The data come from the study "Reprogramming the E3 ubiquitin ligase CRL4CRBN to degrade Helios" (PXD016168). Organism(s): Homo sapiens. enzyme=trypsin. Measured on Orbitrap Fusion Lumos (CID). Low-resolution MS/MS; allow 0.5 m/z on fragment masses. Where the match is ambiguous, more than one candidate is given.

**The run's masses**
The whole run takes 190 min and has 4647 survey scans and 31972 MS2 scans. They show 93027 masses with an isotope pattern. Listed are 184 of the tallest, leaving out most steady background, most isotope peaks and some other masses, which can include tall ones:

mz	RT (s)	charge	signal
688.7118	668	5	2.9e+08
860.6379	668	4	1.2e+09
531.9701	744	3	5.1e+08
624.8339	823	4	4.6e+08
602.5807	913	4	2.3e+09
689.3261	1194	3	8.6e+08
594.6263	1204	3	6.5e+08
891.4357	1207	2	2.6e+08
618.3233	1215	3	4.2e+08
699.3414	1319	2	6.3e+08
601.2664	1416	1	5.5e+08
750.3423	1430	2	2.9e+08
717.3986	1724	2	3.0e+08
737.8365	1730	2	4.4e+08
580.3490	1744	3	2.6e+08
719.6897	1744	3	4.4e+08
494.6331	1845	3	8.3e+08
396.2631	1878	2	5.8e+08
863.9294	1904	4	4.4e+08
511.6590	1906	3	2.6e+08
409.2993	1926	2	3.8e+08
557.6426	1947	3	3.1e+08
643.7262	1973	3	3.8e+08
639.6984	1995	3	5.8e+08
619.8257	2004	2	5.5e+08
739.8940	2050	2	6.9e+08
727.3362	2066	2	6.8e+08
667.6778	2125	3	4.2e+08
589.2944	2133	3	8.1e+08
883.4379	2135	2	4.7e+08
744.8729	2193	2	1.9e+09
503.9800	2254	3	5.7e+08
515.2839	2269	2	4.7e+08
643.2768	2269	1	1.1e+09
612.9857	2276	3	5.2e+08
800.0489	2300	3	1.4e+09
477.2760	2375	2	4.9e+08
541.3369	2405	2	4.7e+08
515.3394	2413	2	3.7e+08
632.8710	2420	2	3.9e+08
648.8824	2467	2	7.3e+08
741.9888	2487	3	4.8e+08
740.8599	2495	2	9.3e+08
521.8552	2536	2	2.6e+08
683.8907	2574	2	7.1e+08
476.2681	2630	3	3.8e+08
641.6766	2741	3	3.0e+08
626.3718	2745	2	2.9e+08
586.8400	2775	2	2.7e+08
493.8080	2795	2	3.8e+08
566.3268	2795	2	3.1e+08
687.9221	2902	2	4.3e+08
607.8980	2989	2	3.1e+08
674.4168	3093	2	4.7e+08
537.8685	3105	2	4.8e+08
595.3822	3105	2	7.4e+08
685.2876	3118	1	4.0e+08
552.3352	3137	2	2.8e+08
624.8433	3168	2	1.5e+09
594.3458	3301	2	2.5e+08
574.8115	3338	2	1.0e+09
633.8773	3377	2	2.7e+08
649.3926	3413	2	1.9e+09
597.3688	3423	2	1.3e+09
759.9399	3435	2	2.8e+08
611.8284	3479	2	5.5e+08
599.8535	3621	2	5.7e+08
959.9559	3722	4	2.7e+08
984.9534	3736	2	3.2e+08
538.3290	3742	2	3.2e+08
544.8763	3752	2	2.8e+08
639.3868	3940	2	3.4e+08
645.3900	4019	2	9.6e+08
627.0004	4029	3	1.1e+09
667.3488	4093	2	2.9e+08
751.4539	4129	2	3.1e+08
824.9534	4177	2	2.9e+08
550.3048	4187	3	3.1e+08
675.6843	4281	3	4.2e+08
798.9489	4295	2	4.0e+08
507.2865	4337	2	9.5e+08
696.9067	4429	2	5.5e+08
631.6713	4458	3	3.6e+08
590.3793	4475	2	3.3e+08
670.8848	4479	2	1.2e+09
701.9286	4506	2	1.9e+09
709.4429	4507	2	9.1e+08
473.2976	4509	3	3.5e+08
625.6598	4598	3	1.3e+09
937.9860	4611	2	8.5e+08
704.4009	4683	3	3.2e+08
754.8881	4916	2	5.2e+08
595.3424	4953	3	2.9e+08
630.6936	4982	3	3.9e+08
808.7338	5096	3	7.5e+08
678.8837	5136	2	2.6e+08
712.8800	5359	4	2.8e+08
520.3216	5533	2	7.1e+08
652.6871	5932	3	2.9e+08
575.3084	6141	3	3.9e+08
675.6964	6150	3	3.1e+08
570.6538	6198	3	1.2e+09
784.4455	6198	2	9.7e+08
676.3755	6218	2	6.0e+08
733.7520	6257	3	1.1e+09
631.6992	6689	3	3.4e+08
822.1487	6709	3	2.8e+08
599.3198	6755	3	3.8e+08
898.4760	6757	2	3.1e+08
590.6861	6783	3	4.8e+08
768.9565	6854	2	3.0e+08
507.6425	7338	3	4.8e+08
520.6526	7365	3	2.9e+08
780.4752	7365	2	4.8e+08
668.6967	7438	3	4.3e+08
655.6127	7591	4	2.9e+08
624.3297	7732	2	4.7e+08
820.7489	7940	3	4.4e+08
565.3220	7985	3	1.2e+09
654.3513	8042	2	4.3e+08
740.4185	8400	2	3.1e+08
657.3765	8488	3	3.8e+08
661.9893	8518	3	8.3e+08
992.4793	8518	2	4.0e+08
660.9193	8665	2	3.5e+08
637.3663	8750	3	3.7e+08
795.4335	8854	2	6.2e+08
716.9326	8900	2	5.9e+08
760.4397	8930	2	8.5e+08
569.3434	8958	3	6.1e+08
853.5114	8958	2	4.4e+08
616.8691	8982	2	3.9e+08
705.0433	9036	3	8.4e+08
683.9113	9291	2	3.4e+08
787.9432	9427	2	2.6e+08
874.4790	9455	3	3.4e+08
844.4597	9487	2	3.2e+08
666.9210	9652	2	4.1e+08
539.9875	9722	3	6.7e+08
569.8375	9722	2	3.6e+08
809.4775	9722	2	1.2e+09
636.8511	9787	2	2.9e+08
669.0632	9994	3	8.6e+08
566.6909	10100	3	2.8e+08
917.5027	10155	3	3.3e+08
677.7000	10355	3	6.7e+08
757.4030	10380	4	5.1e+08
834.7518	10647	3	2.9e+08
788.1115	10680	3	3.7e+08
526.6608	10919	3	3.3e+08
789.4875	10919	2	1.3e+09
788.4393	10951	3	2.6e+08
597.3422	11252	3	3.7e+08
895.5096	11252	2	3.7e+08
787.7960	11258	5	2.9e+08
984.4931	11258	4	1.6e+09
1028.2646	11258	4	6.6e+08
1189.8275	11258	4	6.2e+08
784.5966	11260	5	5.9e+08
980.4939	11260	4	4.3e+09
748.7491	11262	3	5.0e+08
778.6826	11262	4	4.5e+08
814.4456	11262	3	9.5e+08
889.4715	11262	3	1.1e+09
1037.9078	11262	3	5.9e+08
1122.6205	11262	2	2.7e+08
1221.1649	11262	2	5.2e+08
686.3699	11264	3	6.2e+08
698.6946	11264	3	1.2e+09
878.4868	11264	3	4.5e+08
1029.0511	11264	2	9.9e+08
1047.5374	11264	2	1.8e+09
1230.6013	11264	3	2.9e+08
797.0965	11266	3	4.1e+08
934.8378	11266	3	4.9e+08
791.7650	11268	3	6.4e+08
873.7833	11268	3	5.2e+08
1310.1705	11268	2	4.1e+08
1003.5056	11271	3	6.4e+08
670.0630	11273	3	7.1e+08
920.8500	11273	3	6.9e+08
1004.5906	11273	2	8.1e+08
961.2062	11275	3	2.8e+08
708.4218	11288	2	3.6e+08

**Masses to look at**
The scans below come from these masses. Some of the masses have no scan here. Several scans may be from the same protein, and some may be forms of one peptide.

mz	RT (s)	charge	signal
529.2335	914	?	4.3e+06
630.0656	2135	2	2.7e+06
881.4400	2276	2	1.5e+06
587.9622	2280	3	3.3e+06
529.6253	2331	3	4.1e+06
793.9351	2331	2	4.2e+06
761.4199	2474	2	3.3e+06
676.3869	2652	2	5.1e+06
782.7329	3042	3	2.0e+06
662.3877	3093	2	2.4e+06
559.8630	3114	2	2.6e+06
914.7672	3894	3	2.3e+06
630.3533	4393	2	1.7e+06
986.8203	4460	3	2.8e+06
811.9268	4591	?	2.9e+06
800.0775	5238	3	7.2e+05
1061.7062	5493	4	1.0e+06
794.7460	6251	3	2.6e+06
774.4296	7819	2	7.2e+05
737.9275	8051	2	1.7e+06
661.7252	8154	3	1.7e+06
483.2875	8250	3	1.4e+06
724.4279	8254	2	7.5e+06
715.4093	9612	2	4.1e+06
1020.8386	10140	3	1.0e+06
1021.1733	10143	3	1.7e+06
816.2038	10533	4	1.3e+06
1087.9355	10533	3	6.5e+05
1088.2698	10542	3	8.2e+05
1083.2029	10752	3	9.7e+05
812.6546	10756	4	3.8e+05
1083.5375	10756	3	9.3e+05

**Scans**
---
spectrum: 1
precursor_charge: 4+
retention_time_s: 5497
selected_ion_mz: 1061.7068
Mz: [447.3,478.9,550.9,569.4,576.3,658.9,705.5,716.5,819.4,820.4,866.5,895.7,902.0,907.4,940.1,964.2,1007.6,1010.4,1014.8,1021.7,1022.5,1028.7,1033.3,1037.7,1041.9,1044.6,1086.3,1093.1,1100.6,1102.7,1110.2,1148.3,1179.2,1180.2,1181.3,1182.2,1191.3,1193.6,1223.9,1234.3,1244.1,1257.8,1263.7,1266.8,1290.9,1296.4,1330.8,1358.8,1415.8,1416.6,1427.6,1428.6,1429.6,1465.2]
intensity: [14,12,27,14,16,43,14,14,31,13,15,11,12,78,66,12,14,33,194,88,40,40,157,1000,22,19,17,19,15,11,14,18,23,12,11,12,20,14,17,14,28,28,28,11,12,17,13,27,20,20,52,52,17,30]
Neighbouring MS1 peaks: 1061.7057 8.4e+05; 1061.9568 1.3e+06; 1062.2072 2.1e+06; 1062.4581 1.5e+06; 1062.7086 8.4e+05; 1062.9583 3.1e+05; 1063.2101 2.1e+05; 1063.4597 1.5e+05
Interpreted peaks:
819.4 y5
550.9 y8 2+
658.9 y10 2+
1427.6 b10
1021.7 b15 2+
1179.2 b18 2+
1415.8 b22-H3PO4 2+
820.4 y5 13C
1428.6 b10 13C
Top candidate: [TMT6plex]-EPIPEEQEMDFRPVDEGEEC[Carbamidomethyl]S[Phospho]DSEGSHNEEAK[TMT6plex]
How sure: 85%
Alternative assignments: [TMT6plex]-EPIPEEQEMDFRPVDEGEEC[Carbamidomethyl]SDS[Phospho]EGSHNEEAK[TMT6plex] - 5%
Too few site-determining ions to place the modification firmly.
Protein: GRB10-interacting GYF protein 2 (GIGYF2, Q6Y7W6)

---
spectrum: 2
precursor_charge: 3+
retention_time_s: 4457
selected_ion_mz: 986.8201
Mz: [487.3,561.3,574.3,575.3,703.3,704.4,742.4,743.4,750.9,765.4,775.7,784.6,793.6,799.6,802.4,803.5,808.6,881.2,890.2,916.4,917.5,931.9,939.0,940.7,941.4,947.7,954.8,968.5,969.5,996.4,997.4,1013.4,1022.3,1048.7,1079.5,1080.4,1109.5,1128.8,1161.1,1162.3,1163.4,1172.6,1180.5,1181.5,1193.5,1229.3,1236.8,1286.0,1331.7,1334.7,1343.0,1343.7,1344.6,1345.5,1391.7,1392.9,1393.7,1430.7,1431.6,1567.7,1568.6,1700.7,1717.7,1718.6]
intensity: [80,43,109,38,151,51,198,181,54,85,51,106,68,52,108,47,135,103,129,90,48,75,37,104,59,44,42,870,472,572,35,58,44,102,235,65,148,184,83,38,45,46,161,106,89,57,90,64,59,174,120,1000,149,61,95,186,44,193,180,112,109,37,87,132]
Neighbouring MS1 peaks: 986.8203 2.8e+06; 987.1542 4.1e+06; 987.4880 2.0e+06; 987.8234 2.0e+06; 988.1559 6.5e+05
Interpreted peaks:
703.3 y6
802.4 y7
916.4 y8
1079.5 y9
1180.5 y10
1343.7 y11
1430.7 y12
1567.7 y13
784.6 y13 2+
947.7 y16 2+
996.4 y17 2+
1109.5 y19 2+
1193.5 y21 2+
1236.8 y22 2+
487.3 b2
574.3 b3
742.4 b5
968.5 b7
1391.7 b11
765.4 b12 2+
808.6 b13 2+
940.7 b15 2+
1128.8 b18 2+
1229.3 b20 2+
1343.0 b22 2+
1392.9 b23 2+
890.2 b14 2+ or y15-H2O 2+
575.3 b3 13C
704.4 y6 13C
803.5 y7 13C
917.5 y8 13C
969.5 b7 13C
1080.4 y9 13C
1181.5 y10 13C
1344.6 y11 13C
1431.6 y12 13C
1568.6 y13 13C
Top candidate: [TMT6plex]-QESPAPEPPTQHSYTYNVSNLDVR
How sure: 99%
Protein: Histone-lysine N-methyltransferase 2D (KMT2D, O14686)

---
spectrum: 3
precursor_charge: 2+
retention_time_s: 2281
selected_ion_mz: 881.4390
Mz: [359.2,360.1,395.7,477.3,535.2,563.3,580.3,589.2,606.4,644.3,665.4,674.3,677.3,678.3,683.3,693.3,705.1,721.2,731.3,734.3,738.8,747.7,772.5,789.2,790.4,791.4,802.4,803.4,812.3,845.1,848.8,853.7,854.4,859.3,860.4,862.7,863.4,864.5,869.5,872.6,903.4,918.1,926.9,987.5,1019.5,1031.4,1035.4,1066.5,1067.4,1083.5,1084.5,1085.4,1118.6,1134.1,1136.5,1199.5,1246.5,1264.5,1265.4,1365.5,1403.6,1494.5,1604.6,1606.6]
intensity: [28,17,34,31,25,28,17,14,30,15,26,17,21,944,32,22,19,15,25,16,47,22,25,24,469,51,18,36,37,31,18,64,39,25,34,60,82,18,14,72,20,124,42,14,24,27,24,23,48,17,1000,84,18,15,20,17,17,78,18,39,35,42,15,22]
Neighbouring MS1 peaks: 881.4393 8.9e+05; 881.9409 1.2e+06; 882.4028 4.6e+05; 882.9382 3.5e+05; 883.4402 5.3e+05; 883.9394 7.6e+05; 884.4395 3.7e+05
Interpreted peaks:
644.3 y5
731.3 y6
859.3 y8
1084.5 y10
1403.6 y13
359.2 b1
563.3 b3
678.3 b4
903.4 b6
1031.4 b8
1118.6 b9
1246.5 b10
1066.5 y10-H2O
1067.4 y10-NH3
535.2 a3
1085.4 y10 13C
Top candidate: [TMT6plex]-EGFDPQGASQLNNR
How sure: 99%
Protein: Zinc finger-containing ubiquitin peptidase 1 (ZUP1, Q96AP4)

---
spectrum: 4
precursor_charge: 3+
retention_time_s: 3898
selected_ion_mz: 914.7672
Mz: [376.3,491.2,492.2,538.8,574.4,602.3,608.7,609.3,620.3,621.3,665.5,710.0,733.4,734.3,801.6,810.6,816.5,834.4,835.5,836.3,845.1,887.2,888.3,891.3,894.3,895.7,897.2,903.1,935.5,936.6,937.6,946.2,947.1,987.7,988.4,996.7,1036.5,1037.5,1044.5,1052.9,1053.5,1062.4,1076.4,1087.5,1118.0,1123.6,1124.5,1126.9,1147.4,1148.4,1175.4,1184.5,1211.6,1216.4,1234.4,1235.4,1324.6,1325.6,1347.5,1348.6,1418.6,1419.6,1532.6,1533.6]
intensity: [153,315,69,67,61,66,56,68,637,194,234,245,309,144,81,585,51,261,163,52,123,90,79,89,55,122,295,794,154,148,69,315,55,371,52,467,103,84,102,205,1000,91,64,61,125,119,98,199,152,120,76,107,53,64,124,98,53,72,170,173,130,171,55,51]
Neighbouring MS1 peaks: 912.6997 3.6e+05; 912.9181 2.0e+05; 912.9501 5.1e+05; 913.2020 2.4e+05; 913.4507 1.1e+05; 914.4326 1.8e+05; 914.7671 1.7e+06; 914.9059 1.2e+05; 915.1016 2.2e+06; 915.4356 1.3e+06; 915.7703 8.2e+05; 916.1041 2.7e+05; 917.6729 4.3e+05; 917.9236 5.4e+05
Interpreted peaks:
376.3 y1
491.2 y2
620.3 y3
733.4 y4
834.4 y5
935.5 y6
1036.5 y7
1123.6 y8
1324.6 y10
891.3 y15 2+
1076.4 b7
1147.4 b8
1234.4 b9
1347.5 b10
1418.6 b11
710.0 b11 2+
1532.6 b12
810.6 b13 2+
1062.4 b18 2+
1184.5 b20 2+
602.3 y3-H2O
816.5 y5-H2O
1216.4 b9-H2O
665.5 b10-H2O 2+
946.2 b16-H2O 2+
996.7 b17-H2O 2+
1052.9 b18-H2O 2+
492.2 y2 13C
621.3 y3 13C
734.3 y4 13C
835.5 y5 13C
1037.5 y7 13C
1124.5 y8 13C
1148.4 b8 13C
1235.4 b9 13C
1348.6 b10 13C
1533.6 b12 13C
Top candidate: [TMT6plex]-DEDEENDASLANSSTTTLEDK[TMT6plex]
How sure: 99%
Protein: Protein PRRC2B (PRRC2B, Q5JSZ5)

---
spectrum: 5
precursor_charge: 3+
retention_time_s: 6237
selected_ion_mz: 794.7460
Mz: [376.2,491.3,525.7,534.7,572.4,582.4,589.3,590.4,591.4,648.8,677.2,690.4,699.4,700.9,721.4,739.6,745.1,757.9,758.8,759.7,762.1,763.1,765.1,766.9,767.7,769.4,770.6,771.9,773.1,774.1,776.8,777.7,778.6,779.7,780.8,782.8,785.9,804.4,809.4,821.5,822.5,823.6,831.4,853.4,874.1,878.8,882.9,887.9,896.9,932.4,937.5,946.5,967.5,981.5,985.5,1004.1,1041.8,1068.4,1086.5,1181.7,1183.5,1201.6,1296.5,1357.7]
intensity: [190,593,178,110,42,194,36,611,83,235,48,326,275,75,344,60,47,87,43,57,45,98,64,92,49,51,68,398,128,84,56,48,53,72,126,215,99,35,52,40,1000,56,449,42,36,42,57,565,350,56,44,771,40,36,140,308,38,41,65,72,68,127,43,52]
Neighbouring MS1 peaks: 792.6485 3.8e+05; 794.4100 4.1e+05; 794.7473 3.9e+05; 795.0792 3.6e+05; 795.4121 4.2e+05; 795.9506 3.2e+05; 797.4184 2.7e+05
Interpreted peaks:
376.2 y1
491.3 y2
590.4 y3
721.4 y4
822.5 y5
985.5 y6
1086.5 y7
1201.6 y8
853.4 b5
981.5 b6
1068.4 b7
534.7 b7 2+
1181.7 b8
699.4 b10 2+
780.8 b11 2+
831.4 b12 2+
896.9 b13 2+
946.5 b14 2+
1004.1 b15 2+
572.4 y3-H2O
804.4 y5-H2O
967.5 y6-H2O
525.7 b7-H2O 2+
582.4 b8-H2O 2+
690.4 b10-H2O 2+
771.9 b11-H2O 2+
887.9 b13-H2O 2+
937.5 b14-H2O 2+
648.8 b9 2+ or y9-H2O 2+
823.6 y5 13C
Top candidate: [TMT6plex]-HVC[Carbamidomethyl]LNQSIDTYTMVDK[TMT6plex]
How sure: 99%
Protein: Zinc finger and BTB domain-containing protein 2 (ZBTB2, Q8N680)

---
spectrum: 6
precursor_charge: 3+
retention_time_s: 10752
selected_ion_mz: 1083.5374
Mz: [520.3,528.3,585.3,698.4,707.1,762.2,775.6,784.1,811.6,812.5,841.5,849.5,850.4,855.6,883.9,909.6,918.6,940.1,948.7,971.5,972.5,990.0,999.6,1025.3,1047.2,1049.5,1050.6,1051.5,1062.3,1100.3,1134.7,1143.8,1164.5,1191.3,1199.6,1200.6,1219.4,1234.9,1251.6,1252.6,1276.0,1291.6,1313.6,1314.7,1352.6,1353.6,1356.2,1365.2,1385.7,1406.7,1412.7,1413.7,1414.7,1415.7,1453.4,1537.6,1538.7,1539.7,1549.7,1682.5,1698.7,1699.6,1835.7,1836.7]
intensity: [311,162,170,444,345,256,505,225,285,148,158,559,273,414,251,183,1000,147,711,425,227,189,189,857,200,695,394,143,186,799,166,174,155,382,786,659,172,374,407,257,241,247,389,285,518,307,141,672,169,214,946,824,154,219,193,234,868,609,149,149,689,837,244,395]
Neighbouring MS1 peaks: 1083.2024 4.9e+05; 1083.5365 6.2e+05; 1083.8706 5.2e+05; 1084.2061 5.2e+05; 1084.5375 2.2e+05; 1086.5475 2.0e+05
Interpreted peaks:
520.3 y4
849.5 y7
1049.5 y9
1164.5 y10
1251.6 y11
1352.6 y12
1538.7 y14
1698.7 y15
1835.7 y16
918.6 y16 2+
1025.3 y18 2+
1219.4 y21 2+
1276.0 y22 2+
1453.4 y26 2+
528.3 b3
585.3 b4
698.4 b5
811.6 b6
971.5 b7
1199.6 b9
1313.6 b10
1412.7 b11
1549.7 b12
775.6 b12 2+
855.6 b13 2+
883.9 b14 2+
948.7 b15 2+
1100.3 b18 2+
1143.8 b19 2+
1537.6 b26 2+
909.6 y16-H2O 2+
990.0 b16-H2O 2+
1134.7 b19-H2O 2+
1415.7 b24 2+ or y25-H2O 2+
812.5 b6 13C
850.4 y7 13C
972.5 b7 13C
1050.6 y9 13C
1200.6 b9 13C
1252.6 y11 13C
1314.7 b10 13C
1353.6 y12 13C
1413.7 b11 13C
1539.7 y14 13C
1699.6 y15 13C
Top candidate: [TMT6plex]-IGQGILC[Carbamidomethyl]IDNVHC[Carbamidomethyl]GETSDSISLETPFR via the M+1 peak
How sure: 70%
Alternative assignments: [TMT6plex]-IGQGILC[Carbamidomethyl]IDN[Deamidated]VHC[Carbamidomethyl]GETSDSISLETPFR - 25%
Either deamidation, or the instrument picked a heavier isotope.
Protein: RPA-related protein RADX (RADX, Q6NSI4)

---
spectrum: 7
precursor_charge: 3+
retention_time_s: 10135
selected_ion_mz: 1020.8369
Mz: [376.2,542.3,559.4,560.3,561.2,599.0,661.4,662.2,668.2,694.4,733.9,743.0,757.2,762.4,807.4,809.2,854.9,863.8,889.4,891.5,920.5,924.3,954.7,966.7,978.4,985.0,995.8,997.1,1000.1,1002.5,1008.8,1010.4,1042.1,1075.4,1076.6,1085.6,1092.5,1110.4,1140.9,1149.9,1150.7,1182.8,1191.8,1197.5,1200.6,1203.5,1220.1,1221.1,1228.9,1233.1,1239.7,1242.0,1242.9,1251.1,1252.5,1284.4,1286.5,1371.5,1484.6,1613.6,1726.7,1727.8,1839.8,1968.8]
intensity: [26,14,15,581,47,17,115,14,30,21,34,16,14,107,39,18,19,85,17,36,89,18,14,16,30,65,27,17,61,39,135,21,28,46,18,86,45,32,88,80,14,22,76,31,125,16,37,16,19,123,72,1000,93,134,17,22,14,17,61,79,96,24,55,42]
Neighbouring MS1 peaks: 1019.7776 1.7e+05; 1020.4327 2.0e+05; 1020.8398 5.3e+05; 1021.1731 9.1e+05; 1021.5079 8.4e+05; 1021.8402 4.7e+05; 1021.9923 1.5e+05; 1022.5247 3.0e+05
Interpreted peaks:
376.2 y1
560.3 y3
661.4 y4
762.4 y5
891.5 y6
978.4 y7
1092.5 y8
694.4 b4
1110.4 b8
1197.5 b9
1284.4 b10
1371.5 b11
1484.6 b12
1613.6 b13
807.4 b13 2+
1726.7 b14
863.8 b14 2+
1839.8 b15
920.5 b15 2+
1968.8 b16
985.0 b16 2+
1042.1 b17 2+
1085.6 b18 2+
1149.9 b19 2+
1200.6 b20 2+
1251.1 b21 2+
1075.4 y8-NH3
733.9 b12-H2O 2+
1140.9 b19-H2O 2+
1242.0 b21-H2O 2+
561.2 y3 13C
1727.8 b14 13C
Top candidate: [TMT6plex]-GYMLDDADSSSLEILENSETTPSK[TMT6plex]
How sure: 99%
Protein: X-linked retinitis pigmentosa GTPase regulator (RPGR, Q92834)

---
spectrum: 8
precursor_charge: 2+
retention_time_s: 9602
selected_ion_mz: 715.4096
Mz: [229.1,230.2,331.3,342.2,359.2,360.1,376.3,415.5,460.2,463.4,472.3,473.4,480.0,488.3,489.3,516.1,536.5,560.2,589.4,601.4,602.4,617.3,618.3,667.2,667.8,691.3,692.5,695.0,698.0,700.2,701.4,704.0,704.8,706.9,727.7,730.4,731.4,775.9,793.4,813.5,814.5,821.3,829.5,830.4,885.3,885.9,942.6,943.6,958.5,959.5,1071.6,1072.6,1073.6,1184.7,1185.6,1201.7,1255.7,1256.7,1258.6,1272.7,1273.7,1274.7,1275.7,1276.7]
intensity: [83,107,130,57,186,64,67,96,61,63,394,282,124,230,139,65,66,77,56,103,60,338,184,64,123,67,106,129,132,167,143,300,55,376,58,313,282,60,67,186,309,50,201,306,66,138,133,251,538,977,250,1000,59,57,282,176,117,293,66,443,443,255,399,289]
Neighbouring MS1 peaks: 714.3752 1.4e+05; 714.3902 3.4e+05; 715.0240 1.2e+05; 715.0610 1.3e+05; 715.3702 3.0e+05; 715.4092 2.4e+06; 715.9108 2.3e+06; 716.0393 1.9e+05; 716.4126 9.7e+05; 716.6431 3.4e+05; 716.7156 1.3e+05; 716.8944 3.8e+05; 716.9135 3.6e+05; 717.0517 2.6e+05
Interpreted peaks:
472.3 y4
601.4 y5
813.5 y7
942.6 y8
536.5 y9 2+
488.3 b2
617.3 b3
730.4 b4
829.5 b5
958.5 b6
1184.7 b8
1255.7 b9
229.1 y2-NH3
342.2 y3-NH3
331.3 a1
460.2 a2
589.4 a3
359.2 y3 or b1
1071.6 y9 or b7
Top candidate: [TMT6plex]-EEELVELLAR
How sure: 99%
Protein: Unconventional myosin-VIIb (MYO7B, Q6PIF6)

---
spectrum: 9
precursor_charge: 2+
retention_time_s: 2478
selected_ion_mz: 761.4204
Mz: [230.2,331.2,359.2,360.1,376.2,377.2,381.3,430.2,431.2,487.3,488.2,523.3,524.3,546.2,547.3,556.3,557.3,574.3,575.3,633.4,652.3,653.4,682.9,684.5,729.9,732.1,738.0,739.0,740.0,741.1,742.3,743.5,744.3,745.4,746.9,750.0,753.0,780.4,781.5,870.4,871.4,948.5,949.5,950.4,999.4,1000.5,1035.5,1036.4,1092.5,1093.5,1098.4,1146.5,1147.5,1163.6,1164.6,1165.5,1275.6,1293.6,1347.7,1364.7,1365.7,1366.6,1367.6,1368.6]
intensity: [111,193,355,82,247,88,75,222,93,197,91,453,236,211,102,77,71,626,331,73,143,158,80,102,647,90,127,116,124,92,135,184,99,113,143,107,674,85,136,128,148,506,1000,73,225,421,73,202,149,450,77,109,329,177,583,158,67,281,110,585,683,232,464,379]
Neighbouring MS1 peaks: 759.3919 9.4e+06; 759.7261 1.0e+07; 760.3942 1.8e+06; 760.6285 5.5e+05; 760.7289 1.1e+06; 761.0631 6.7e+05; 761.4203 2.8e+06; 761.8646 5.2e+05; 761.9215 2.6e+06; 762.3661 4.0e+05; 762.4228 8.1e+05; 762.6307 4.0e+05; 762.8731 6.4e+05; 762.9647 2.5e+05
Interpreted peaks:
376.2 y1
523.3 y2
652.3 y3
780.4 y4
948.5 y6
1035.5 y7
1092.5 y8
1163.6 y9
359.2 b1
430.2 b2
487.3 b3
574.3 b4
742.3 b6
870.4 b7
999.4 b8
1146.5 b9
556.3 b4-H2O
653.4 b5-H2O
331.2 a1
546.2 a4
360.1 b1 13C
377.2 y1 13C
Top candidate: [TMT6plex]-EAGSPAQEFK[TMT6plex]
How sure: 99%
Protein: Protein PRRC2B (PRRC2B, Q5JSZ5)

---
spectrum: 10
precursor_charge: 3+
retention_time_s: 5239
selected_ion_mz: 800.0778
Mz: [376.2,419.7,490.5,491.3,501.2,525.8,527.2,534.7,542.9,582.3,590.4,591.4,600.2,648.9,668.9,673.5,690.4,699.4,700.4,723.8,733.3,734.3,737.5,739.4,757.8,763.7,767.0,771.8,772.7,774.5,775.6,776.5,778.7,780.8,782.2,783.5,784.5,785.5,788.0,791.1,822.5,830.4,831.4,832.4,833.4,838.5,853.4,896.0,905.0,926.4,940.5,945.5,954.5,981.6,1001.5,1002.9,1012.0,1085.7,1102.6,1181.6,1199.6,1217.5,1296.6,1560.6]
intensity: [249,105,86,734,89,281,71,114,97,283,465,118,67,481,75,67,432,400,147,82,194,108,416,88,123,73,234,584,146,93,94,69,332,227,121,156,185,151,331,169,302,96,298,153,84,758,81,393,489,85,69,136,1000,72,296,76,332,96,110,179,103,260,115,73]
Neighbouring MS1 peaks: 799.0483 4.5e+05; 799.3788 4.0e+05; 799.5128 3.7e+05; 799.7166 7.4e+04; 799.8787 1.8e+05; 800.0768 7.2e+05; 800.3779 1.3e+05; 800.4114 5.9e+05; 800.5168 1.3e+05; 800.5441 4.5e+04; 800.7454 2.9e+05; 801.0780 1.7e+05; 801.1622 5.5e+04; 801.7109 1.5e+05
Against scan 5, this peptide measures about 16.00 Da heavier. Shared peaks include scan 5's b7 2+, b8, b10 2+, b11 2+, b12 2+, y1, y2 and y3. Shifted by that mass, divided by the ion's charge: scan 5's b13 2+ to 905.0, b14 2+ to 954.5, b15 2+ to 1012.0, y4 to 737.5, y5 to 838.5.
Interpreted peaks:
376.2 y1
491.3 y2
590.4 y3
737.5 y4
838.5 y5
419.7 y5 2+
1001.5 y6
501.2 y6 2+
1102.6 y7
1217.5 y8
830.4 y12 2+
739.4 b4
853.4 b5
981.6 b6
534.7 b7 2+
1181.6 b8
1296.6 b9
648.9 b9 2+
699.4 b10 2+
1560.6 b11
780.8 b11 2+
831.4 b12 2+
905.0 b13 2+
954.5 b14 2+
1012.0 b15 2+
1199.6 y8-H2O
600.2 y8-H2O 2+
582.3 b8-H2O 2+
690.4 b10-H2O 2+
771.8 b11-H2O 2+
822.5 b12-H2O 2+
896.0 b13-H2O 2+
945.5 b14-H2O 2+
1002.9 b15-H2O 2+
Top candidate: [TMT6plex]-HVC[Carbamidomethyl]LNQSIDTYTM[Oxidation]VDK[TMT6plex]
How sure: 99%
Protein: Zinc finger and BTB domain-containing protein 2 (ZBTB2, Q8N680)

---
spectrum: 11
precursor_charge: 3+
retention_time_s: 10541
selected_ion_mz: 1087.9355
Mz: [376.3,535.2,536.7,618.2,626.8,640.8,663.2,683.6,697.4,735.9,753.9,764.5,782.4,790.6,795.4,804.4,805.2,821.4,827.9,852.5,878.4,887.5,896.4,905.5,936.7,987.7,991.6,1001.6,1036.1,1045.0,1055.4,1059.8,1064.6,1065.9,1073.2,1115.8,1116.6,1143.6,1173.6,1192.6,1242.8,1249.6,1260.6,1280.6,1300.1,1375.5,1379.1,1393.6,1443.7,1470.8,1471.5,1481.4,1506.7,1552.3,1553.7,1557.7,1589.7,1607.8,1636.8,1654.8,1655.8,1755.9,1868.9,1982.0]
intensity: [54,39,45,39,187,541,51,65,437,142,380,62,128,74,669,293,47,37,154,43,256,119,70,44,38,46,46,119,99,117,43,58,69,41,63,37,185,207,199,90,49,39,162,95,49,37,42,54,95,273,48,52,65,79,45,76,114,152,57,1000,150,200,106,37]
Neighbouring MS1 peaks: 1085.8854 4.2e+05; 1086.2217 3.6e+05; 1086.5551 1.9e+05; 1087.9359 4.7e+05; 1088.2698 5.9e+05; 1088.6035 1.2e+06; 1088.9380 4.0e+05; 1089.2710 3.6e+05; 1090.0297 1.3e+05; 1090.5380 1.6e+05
Interpreted peaks:
376.3 y1
905.5 y6
1116.6 y9
1173.6 y10
1260.6 y11
1470.8 y13
735.9 y13 2+
1557.7 y14
1654.8 y15
827.9 y15 2+
1755.9 y16
1868.9 y17
1982.0 y18
991.6 y18 2+
1192.6 y22 2+
1249.6 y24 2+
1300.1 y25 2+
1481.4 y29 2+
535.2 b3
663.2 b5
764.5 b6
821.4 b7
536.7 b10 2+
1143.6 b11
1280.6 b12
640.8 b12 2+
1393.6 b13
697.4 b13 2+
1506.7 b14
753.9 b14 2+
1607.8 b15
804.4 b15 2+
896.4 b17 2+
1045.0 b20 2+
1379.1 b28 2+
1443.7 b29 2+
1242.8 y11-H2O
1636.8 y15-H2O
1589.7 b15-H2O
1036.1 b20-H2O 2+
1064.6 b21-H2O 2+
795.4 y22 3+ or b15-H2O 2+
878.4 b8 or y16 2+
887.5 y6-H2O or b17-H2O 2+
1001.6 b19 2+ or y8-H2O
1655.8 y15 13C
Top candidate: [TMT6plex]-ASFGATGGPPAHLLTPSPLSGPGGSSLLEK[TMT6plex]
How sure: 99%
Protein: Histone-lysine N-methyltransferase 2D (KMT2D, O14686)

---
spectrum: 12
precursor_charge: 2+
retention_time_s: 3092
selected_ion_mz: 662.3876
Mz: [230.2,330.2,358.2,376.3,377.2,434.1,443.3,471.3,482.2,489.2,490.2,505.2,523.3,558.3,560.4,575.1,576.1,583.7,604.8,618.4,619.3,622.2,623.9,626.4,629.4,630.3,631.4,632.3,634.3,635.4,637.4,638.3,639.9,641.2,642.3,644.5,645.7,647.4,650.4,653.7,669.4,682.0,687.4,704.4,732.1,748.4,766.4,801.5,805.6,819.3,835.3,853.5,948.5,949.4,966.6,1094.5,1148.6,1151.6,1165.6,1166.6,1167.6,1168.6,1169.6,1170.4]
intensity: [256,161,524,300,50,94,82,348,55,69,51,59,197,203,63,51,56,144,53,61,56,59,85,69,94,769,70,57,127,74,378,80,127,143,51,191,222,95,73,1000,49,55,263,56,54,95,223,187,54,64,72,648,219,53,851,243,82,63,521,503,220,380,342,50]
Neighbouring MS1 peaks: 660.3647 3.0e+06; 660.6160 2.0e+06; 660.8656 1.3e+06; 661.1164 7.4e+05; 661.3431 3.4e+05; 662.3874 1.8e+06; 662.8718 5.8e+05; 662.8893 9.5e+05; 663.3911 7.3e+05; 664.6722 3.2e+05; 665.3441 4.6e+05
Interpreted peaks:
376.3 y1
523.3 y2
637.4 y3
766.4 y4
853.5 y5
966.6 y6
358.2 b1
471.3 b2
558.3 b3
687.4 b4
801.5 b5
948.5 b6
505.2 y2-H2O
748.4 y4-H2O
669.4 b4-H2O
330.2 a1
443.3 a2
653.7 parent-H2O 2+
377.2 y1 13C
638.3 y3 13C
949.4 b6 13C
Top candidate: [TMT6plex]-QLSENFK[TMT6plex]
How sure: 99%
Protein: Unconventional myosin-VIIb (MYO7B, Q6PIF6)

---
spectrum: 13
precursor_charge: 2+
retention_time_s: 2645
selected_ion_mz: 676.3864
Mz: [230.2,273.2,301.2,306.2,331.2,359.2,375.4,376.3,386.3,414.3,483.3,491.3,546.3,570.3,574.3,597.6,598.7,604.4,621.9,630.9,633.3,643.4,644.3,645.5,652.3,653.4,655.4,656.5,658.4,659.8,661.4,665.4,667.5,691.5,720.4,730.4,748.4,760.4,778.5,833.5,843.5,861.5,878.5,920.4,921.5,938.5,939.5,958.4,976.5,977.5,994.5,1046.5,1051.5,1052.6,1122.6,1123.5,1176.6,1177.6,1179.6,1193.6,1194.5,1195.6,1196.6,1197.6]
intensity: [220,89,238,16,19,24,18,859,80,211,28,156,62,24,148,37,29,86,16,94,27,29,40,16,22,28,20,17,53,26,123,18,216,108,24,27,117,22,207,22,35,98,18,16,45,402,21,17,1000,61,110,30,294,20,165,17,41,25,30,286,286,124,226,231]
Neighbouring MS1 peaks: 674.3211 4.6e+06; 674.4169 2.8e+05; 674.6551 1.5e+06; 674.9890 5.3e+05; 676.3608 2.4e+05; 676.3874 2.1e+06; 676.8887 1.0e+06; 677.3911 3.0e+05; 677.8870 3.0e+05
Interpreted peaks:
376.3 y1
491.3 y2
604.4 y3
691.5 y4
778.5 y5
938.5 y6
1051.5 y7
301.2 b1
414.3 b2
574.3 b3
661.4 b4
748.4 b5
861.5 b6
976.5 b7
359.2 y1-NH3
760.4 y5-H2O
921.5 y6-NH3
643.4 b4-H2O
644.3 b4-NH3
730.4 b5-H2O
843.5 b6-H2O
273.2 a1
386.3 a2
546.3 a3
720.4 a5
833.5 a6
667.5 parent-H2O 2+
645.5 b4-NH3 13C
939.5 y6 13C
977.5 b7 13C
1052.6 y7 13C
Top candidate: [TMT6plex]-AIC[Carbamidomethyl]SSIDK[TMT6plex]
How sure: 99%
Protein: Histidine--tRNA ligase, mitochondrial (HARS2, P49590)

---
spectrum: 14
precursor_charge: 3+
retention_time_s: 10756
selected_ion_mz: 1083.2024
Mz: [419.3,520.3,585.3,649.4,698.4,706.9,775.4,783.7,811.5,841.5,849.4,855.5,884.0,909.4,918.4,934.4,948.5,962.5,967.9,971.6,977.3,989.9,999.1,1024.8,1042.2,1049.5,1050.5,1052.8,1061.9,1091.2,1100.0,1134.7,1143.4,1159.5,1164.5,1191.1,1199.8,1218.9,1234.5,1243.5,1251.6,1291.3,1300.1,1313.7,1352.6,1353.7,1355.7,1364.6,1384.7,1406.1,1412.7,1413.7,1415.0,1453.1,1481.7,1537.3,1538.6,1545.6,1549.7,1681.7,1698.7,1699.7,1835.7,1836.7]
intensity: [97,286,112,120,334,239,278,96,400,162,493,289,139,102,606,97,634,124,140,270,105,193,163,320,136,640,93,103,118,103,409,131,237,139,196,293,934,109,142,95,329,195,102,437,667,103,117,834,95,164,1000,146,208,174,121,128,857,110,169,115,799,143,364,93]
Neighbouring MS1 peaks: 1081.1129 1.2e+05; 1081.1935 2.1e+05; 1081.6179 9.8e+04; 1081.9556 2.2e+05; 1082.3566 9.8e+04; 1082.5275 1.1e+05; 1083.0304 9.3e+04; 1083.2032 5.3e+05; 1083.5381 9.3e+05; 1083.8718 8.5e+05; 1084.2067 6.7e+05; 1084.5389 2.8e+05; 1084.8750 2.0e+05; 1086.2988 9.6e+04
Interpreted peaks:
419.3 y3
520.3 y4
649.4 y5
849.4 y7
962.5 y8
1049.5 y9
1164.5 y10
1251.6 y11
1352.6 y12
1481.7 y13
1538.6 y14
1698.7 y15
1835.7 y16
918.4 y16 2+
967.9 y17 2+
1024.8 y18 2+
1218.9 y21 2+
1453.1 y26 2+
585.3 b4
698.4 b5
811.5 b6
971.6 b7
1313.7 b10
1412.7 b11
706.9 b11 2+
1549.7 b12
775.4 b12 2+
855.5 b13 2+
884.0 b14 2+
948.5 b15 2+
999.1 b16 2+
1100.0 b18 2+
1143.4 b19 2+
1243.5 b21 2+
1300.1 b22 2+
1364.6 b23 2+
1415.0 b24 2+
1537.3 b26 2+
909.4 y16-H2O 2+
989.9 b16-H2O 2+
1091.2 b18-H2O 2+
1134.7 b19-H2O 2+
1191.1 b20-H2O 2+
1291.3 b22-H2O 2+
1355.7 b23-H2O 2+
1406.1 b24-H2O 2+
1199.8 b9 or b20 2+
1234.5 y11-NH3 or b21-H2O 2+
1050.5 y9 13C
1353.7 y12 13C
1413.7 b11 13C
1699.7 y15 13C
1836.7 y16 13C
Top candidate: [TMT6plex]-IGQGILC[Carbamidomethyl]IDNVHC[Carbamidomethyl]GETSDSISLETPFR
How sure: 99%
Protein: RPA-related protein RADX (RADX, Q6NSI4)

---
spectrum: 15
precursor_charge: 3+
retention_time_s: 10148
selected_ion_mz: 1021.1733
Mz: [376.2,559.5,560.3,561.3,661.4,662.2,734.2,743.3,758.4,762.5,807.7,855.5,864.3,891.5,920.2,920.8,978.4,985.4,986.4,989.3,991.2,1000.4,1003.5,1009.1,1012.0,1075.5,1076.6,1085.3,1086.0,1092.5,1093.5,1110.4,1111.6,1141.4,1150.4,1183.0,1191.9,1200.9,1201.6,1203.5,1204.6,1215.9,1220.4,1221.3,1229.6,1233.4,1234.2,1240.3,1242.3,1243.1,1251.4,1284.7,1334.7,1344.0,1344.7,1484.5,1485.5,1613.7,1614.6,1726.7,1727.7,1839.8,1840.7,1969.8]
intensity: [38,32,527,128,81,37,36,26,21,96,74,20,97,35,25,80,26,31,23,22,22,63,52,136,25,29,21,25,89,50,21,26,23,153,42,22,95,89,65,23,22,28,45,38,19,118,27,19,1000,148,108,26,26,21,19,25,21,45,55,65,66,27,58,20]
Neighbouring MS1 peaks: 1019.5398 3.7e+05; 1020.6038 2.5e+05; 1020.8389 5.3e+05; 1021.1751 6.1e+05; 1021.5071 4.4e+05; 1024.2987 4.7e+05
Interpreted peaks:
376.2 y1
560.3 y3
661.4 y4
762.5 y5
891.5 y6
978.4 y7
1334.7 y10
1110.4 b8
1284.7 b10
1484.5 b12
1613.7 b13
1726.7 b14
864.3 b14 2+
1839.8 b15
1086.0 b18 2+
1200.9 b20 2+
1251.4 b21 2+
1075.5 y8-NH3
1203.5 y9-H2O
1242.3 b21-H2O 2+
1141.4 b19-H2O 2+ or b19-NH3 2+
1191.9 b20-H2O 2+ or b20-NH3 2+
561.3 y3 13C
662.2 y4 13C
1111.6 b8 13C
1485.5 b12 13C
1614.6 b13 13C
1727.7 b14 13C
Top candidate: [TMT6plex]-GYMLDDADSSSLEILENSETTPSK[TMT6plex] via the M+1 peak
How sure: 99%
Protein: X-linked retinitis pigmentosa GTPase regulator (RPGR, Q92834)

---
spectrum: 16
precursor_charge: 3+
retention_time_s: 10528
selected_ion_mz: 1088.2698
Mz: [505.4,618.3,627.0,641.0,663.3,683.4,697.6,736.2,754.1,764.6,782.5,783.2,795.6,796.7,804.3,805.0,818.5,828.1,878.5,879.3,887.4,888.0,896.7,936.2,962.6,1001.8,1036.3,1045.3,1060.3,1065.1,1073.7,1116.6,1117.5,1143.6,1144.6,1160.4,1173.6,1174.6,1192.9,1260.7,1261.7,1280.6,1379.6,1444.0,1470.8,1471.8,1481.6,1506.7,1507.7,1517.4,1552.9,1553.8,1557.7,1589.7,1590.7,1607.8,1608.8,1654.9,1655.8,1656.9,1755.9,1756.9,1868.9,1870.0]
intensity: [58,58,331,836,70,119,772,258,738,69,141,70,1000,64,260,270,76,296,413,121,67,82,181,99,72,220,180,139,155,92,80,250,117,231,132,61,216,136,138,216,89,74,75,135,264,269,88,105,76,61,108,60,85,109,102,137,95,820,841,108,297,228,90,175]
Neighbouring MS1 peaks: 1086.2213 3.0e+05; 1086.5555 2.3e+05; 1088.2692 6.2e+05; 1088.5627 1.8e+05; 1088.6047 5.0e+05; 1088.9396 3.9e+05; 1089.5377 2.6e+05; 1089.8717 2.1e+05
Interpreted peaks:
505.4 y2
618.3 y3
818.5 y5
962.6 y7
1116.6 y9
1173.6 y10
1260.7 y11
1470.8 y13
736.2 y13 2+
1557.7 y14
1654.9 y15
828.1 y15 2+
1755.9 y16
1060.3 y19 2+
1192.9 y22 2+
1481.6 y29 2+
663.3 b5
764.6 b6
1143.6 b11
1280.6 b12
641.0 b12 2+
697.6 b13 2+
1506.7 b14
754.1 b14 2+
1607.8 b15
804.3 b15 2+
896.7 b17 2+
1001.8 b19 2+
1045.3 b20 2+
1073.7 b21 2+
1379.6 b28 2+
1444.0 b29 2+
936.2 b18-H2O 2+
795.6 y22 3+ or b15-H2O 2+
878.5 y16 2+ or b8
1117.5 y9 13C
1144.6 b11 13C
1174.6 y10 13C
1261.7 y11 13C
1471.8 y13 13C
1507.7 b14 13C
1608.8 b15 13C
1655.8 y15 13C
1756.9 y16 13C
Top candidate: [TMT6plex]-ASFGATGGPPAHLLTPSPLSGPGGSSLLEK[TMT6plex] via the M+1 peak
How sure: 99%
Protein: Histone-lysine N-methyltransferase 2D (KMT2D, O14686)

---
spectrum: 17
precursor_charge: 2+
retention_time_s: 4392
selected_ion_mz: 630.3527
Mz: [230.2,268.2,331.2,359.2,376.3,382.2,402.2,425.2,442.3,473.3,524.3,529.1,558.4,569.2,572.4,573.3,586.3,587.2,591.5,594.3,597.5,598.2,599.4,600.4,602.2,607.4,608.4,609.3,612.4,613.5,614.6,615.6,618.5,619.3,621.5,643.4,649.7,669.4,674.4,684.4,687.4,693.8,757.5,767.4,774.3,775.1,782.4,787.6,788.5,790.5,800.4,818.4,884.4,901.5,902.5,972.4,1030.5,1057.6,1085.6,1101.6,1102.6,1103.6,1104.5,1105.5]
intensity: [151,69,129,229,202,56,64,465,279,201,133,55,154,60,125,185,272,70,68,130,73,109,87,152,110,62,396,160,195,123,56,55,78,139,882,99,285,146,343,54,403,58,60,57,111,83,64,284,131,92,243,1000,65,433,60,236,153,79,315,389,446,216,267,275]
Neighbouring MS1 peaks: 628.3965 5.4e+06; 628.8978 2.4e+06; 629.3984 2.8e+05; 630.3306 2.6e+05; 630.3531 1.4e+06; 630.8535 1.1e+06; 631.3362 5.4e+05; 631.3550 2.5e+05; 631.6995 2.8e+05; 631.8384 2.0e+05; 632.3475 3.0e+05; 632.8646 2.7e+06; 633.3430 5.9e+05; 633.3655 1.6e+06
Interpreted peaks:
442.3 y4
573.3 y5
674.4 y6
787.6 y7
901.5 y8
359.2 b1
473.3 b2
586.3 b3
687.4 b4
818.4 b5
972.4 b7
1085.6 b8
425.2 y4-NH3
669.4 b4-H2O
800.4 b5-H2O
331.2 a1
558.4 a3
790.5 a5
1057.6 a8
621.5 parent-H2O 2+
587.2 b3 13C
788.5 y7 13C
902.5 y8 13C
Top candidate: [TMT6plex]-ENLTMPGLR
How sure: 99%
Protein: Trafficking protein particle complex subunit 12 (TRAPPC12, Q8WVT3)

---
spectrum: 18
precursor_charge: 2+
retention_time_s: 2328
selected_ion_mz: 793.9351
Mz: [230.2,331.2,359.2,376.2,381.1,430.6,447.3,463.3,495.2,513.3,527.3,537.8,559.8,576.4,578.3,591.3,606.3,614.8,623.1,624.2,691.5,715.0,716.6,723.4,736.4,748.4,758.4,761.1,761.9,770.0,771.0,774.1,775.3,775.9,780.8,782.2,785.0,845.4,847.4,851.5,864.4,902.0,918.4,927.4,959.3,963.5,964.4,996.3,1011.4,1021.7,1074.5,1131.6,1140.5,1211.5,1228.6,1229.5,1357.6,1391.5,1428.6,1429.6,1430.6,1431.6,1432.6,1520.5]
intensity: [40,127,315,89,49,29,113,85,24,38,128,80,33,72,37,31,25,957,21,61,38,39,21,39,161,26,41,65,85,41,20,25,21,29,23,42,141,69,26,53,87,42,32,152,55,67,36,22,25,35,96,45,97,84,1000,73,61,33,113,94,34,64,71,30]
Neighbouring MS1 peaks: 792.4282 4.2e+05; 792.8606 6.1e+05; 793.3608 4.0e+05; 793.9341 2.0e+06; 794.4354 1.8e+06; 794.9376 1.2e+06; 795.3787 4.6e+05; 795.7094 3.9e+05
Interpreted peaks:
376.2 y1
447.3 y2
576.4 y3
736.4 y4
864.4 y5
1074.5 y7
537.8 y7 2+
1131.6 y8
1228.6 y9
614.8 y9 2+
359.2 b1
513.3 b3
723.4 b5
851.5 b6
1011.4 b7
1140.5 b8
1211.5 b9
847.4 y5-NH3
495.2 b3-H2O
331.2 a1
785.0 parent-H2O 2+
1229.5 y9 13C
Top candidate: [TMT6plex]-EPGPLQC[Carbamidomethyl]EAK[TMT6plex]
How sure: 99%
Protein: Histone-lysine N-methyltransferase 2D (KMT2D, O14686)

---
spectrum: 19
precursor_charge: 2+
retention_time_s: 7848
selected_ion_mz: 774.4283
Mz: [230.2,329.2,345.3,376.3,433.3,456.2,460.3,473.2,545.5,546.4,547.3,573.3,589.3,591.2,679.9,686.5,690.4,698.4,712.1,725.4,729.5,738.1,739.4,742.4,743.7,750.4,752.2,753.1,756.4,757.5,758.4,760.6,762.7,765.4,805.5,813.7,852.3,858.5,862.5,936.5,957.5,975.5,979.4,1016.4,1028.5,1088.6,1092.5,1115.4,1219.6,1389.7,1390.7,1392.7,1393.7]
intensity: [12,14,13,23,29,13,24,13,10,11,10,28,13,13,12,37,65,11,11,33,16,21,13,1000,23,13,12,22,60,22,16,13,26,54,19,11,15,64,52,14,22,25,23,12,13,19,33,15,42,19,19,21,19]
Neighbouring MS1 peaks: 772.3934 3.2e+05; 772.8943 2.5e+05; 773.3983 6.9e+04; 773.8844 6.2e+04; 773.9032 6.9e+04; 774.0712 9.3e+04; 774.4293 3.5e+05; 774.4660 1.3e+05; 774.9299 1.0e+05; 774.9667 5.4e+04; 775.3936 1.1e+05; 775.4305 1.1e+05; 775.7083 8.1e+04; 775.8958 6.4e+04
Interpreted peaks:
957.5 y9
979.4 b7
1092.5 b8
573.3 b3-H2O
862.5 b6-H2O
765.4 parent-H2O 2+
Top candidate: [TMT6plex]-DM[Oxidation]VSMAVLPLAR
How sure: 90%
Protein: Unconventional myosin-VIIb (MYO7B, Q6PIF6)

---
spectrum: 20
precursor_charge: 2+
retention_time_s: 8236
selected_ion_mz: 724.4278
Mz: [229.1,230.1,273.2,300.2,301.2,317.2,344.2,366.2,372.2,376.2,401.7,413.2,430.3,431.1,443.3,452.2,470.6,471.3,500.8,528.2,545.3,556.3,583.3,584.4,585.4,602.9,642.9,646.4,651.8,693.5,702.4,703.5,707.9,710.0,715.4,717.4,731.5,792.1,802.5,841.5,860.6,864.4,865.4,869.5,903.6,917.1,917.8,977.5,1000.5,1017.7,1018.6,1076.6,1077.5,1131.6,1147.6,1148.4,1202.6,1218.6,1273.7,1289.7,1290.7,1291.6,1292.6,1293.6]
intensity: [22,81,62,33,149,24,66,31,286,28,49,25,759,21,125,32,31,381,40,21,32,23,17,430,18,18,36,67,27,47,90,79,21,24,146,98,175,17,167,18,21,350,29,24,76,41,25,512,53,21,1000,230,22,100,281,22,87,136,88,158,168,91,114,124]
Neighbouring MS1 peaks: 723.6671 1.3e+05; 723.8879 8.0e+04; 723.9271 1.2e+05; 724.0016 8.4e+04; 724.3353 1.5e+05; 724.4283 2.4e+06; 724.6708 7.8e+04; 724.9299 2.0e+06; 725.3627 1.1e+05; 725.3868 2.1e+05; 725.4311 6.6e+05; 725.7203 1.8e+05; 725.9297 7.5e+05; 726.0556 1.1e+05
Interpreted peaks:
317.2 y3
430.3 y4
545.3 y5
646.4 y6
717.4 y7
864.4 y8
977.5 y9
1076.6 y10
1147.6 y11
301.2 b1
372.2 b2
471.3 b3
584.4 b4
731.5 b5
802.5 b6
903.6 b7
1018.6 b8
1131.6 b9
1202.6 b10
1273.7 b11
229.1 y2-NH3
300.2 y3-NH3
413.2 y4-NH3
528.2 y5-NH3
1000.5 b8-H2O
273.2 a1
344.2 a2
443.3 a3
715.4 parent-H2O 2+
431.1 y4 13C
585.4 b4 13C
865.4 y8 13C
1077.5 y10 13C
1148.4 y11 13C
Top candidate: [TMT6plex]-AAVLFATDIAAR
How sure: 99%
Protein: Probable ATP-dependent RNA helicase DDX10 (DDX10, Q13206)

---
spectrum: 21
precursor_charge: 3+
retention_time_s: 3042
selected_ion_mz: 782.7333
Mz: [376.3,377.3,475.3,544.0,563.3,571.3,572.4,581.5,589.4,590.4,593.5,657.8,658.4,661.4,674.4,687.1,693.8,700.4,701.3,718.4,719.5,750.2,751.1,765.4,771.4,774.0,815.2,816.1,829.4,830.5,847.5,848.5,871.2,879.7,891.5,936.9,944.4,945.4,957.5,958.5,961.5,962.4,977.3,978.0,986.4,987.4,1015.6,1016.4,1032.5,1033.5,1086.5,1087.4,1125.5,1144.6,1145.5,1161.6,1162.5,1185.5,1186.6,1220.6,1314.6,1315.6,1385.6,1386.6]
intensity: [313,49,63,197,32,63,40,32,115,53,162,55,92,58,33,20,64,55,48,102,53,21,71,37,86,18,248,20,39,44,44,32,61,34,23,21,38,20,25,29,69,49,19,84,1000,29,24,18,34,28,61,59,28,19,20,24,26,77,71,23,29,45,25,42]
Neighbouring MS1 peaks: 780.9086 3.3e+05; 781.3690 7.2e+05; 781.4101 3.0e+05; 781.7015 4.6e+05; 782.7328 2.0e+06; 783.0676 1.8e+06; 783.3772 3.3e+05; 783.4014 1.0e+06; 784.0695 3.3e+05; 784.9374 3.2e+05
Interpreted peaks:
376.3 y1
475.3 y2
589.4 y3
718.4 y4
847.5 y5
961.5 y6
1032.5 y7
1161.6 y8
571.3 b4
957.5 b7
1086.5 b8
544.0 b8 2+
1185.5 b9
593.5 b9 2+
1314.6 b10
657.8 b10 2+
1385.6 b11
986.4 b16 2+
830.5 y5-NH3
944.4 y6-NH3
815.2 b13 2+ or y12-H2O 2+
377.3 y1 13C
590.4 y3 13C
719.5 y4 13C
945.4 y6-NH3 13C
962.4 y6 13C
1033.5 y7 13C
1186.6 b9 13C
Top candidate: [TMT6plex]-GNGIEEQEVEANEENVK[TMT6plex]
How sure: 99%
Protein: X-linked retinitis pigmentosa GTPase regulator (RPGR, Q92834)

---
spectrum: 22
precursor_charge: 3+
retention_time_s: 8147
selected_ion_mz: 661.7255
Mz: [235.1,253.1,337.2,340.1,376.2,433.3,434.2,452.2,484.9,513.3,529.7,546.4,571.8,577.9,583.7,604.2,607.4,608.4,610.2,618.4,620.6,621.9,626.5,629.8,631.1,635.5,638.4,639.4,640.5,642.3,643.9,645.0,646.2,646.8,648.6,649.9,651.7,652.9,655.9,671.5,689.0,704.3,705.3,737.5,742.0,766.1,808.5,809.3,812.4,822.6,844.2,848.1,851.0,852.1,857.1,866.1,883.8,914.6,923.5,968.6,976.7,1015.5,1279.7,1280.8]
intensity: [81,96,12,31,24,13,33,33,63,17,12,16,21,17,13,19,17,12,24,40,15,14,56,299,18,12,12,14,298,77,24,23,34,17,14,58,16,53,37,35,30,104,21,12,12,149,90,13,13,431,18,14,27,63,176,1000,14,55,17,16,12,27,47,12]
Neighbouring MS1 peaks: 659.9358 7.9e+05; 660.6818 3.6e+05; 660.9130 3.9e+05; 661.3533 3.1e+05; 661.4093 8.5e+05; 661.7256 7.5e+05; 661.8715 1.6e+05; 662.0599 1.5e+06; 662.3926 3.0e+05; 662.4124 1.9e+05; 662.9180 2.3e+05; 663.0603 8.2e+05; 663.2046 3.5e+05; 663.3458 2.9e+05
Interpreted peaks:
253.1 y2
340.1 y3
704.3 y7
1015.5 y10
642.3 b4
1279.7 b10
640.5 b10 2+
689.0 b11 2+
766.1 b13 2+
822.6 b14 2+
866.1 b15 2+
914.6 b16 2+
235.1 y2-H2O
857.1 b15-H2O 2+
655.9 parent-H2O 3+
705.3 y7 13C
1280.8 b10 13C
Top candidate: [TMT6plex]-VALEGLRPTIPPGISPH
How sure: 99%
Protein: Scaffold protein ILK (ILK, Q13418)

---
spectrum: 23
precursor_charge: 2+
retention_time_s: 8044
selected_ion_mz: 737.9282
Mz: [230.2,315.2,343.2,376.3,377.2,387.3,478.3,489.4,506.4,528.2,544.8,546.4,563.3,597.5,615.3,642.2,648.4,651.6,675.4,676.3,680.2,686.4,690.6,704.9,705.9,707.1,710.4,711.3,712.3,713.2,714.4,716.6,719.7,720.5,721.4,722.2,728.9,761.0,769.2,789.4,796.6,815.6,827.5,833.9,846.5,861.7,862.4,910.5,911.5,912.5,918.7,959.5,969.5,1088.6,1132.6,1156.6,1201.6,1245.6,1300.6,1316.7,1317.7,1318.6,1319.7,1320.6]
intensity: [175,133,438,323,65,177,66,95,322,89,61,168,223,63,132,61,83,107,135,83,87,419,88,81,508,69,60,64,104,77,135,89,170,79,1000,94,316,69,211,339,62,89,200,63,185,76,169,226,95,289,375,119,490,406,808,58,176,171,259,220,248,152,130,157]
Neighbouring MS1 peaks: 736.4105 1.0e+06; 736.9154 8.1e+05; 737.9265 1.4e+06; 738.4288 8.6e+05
Interpreted peaks:
387.3 y3
686.4 y6
815.6 y7
912.5 y8
969.5 y9
1132.6 y10
343.2 b1
506.4 b2
563.3 b3
789.4 b5
846.5 b6
959.5 b7
1088.6 b8
1201.6 b9
1300.6 b10
642.2 b4-H2O
315.2 a1
478.3 a2
728.9 parent-H2O 2+
Top candidate: [TMT6plex]-LYGPEGLELVR
How sure: 99%
Protein: Interferon regulatory factor 8 (IRF8, Q02556)

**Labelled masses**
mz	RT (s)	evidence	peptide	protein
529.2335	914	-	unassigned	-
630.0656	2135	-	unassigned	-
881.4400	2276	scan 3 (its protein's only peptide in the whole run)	[TMT6plex]-EGFDPQGASQLNNR	ZUP1 (rests on one peptide)
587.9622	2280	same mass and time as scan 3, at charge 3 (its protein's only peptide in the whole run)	[TMT6plex]-EGFDPQGASQLNNR	ZUP1 (rests on one peptide)
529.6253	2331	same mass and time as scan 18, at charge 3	[TMT6plex]-EPGPLQC[Carbamidomethyl]EAK[TMT6plex]	KMT2D
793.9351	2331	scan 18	[TMT6plex]-EPGPLQC[Carbamidomethyl]EAK[TMT6plex]	KMT2D
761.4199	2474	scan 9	[TMT6plex]-EAGSPAQEFK[TMT6plex]	PRRC2B
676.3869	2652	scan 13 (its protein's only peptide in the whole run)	[TMT6plex]-AIC[Carbamidomethyl]SSIDK[TMT6plex]	HARS2 (rests on one peptide)
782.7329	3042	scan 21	[TMT6plex]-GNGIEEQEVEANEENVK[TMT6plex]	RPGR
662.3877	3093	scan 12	[TMT6plex]-QLSENFK[TMT6plex]	MYO7B
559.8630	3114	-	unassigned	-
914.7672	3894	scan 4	[TMT6plex]-DEDEENDASLANSSTTTLEDK[TMT6plex]	PRRC2B
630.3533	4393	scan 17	[TMT6plex]-ENLTMPGLR	TRAPPC12
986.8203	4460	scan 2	[TMT6plex]-QESPAPEPPTQHSYTYNVSNLDVR	KMT2D
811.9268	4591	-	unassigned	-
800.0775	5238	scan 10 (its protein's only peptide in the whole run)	[TMT6plex]-HVC[Carbamidomethyl]LNQSIDTYTM[Oxidation]VDK[TMT6plex]	ZBTB2 (rests on one peptide)
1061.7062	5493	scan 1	[TMT6plex]-EPIPEEQEMDFRPVDEGEEC[Carbamidomethyl]S[Phospho]DSEGSHNEEAK[TMT6plex] (site uncertain)	GIGYF2
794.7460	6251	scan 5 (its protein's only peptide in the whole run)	[TMT6plex]-HVC[Carbamidomethyl]LNQSIDTYTMVDK[TMT6plex]	ZBTB2 (rests on one peptide)
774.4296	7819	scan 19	[TMT6plex]-DM[Oxidation]VSMAVLPLAR	MYO7B
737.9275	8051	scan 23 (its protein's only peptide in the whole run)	[TMT6plex]-LYGPEGLELVR	IRF8 (rests on one peptide)
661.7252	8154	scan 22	[TMT6plex]-VALEGLRPTIPPGISPH	ILK
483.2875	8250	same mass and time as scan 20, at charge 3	[TMT6plex]-AAVLFATDIAAR	DDX10
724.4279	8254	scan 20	[TMT6plex]-AAVLFATDIAAR	DDX10
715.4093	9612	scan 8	[TMT6plex]-EEELVELLAR	MYO7B
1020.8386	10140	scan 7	[TMT6plex]-GYMLDDADSSSLEILENSETTPSK[TMT6plex]	RPGR
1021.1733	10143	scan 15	[TMT6plex]-GYMLDDADSSSLEILENSETTPSK[TMT6plex] via the M+1 peak	RPGR
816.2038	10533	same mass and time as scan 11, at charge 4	[TMT6plex]-ASFGATGGPPAHLLTPSPLSGPGGSSLLEK[TMT6plex]	KMT2D
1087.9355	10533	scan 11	[TMT6plex]-ASFGATGGPPAHLLTPSPLSGPGGSSLLEK[TMT6plex]	KMT2D
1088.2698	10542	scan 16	[TMT6plex]-ASFGATGGPPAHLLTPSPLSGPGGSSLLEK[TMT6plex] via the M+1 peak	KMT2D
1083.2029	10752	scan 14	[TMT6plex]-IGQGILC[Carbamidomethyl]IDNVHC[Carbamidomethyl]GETSDSISLETPFR	RADX
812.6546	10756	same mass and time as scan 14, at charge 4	[TMT6plex]-IGQGILC[Carbamidomethyl]IDNVHC[Carbamidomethyl]GETSDSISLETPFR	RADX
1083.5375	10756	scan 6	[TMT6plex]-IGQGILC[Carbamidomethyl]IDNVHC[Carbamidomethyl]GETSDSISLETPFR via the M+1 peak (uncertain)	RADX

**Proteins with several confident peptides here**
- Scans 2, 11, 16 and 18: 3 peptides of Histone-lysine N-methyltransferase 2D (KMT2D, O14686). These scans cover residues 408-417, 3183-3212 and 4881-4904 of its 5537 residues.
- Scans 4 and 9: 2 peptides of Protein PRRC2B (PRRC2B, Q5JSZ5). These scans cover residues 610-619 and 986-1006 of its 2229 residues.
- Scans 7, 15 and 21: 2 peptides of X-linked retinitis pigmentosa GTPase regulator (RPGR, Q92834). These scans cover residues 803-819 and 922-945 of its 1020 residues.
- Scans 8, 12 and 19: 3 peptides of Unconventional myosin-VIIb (MYO7B, Q6PIF6). These scans cover residues 1117-1123, 1324-1333 and 1625-1636 of its 2116 residues.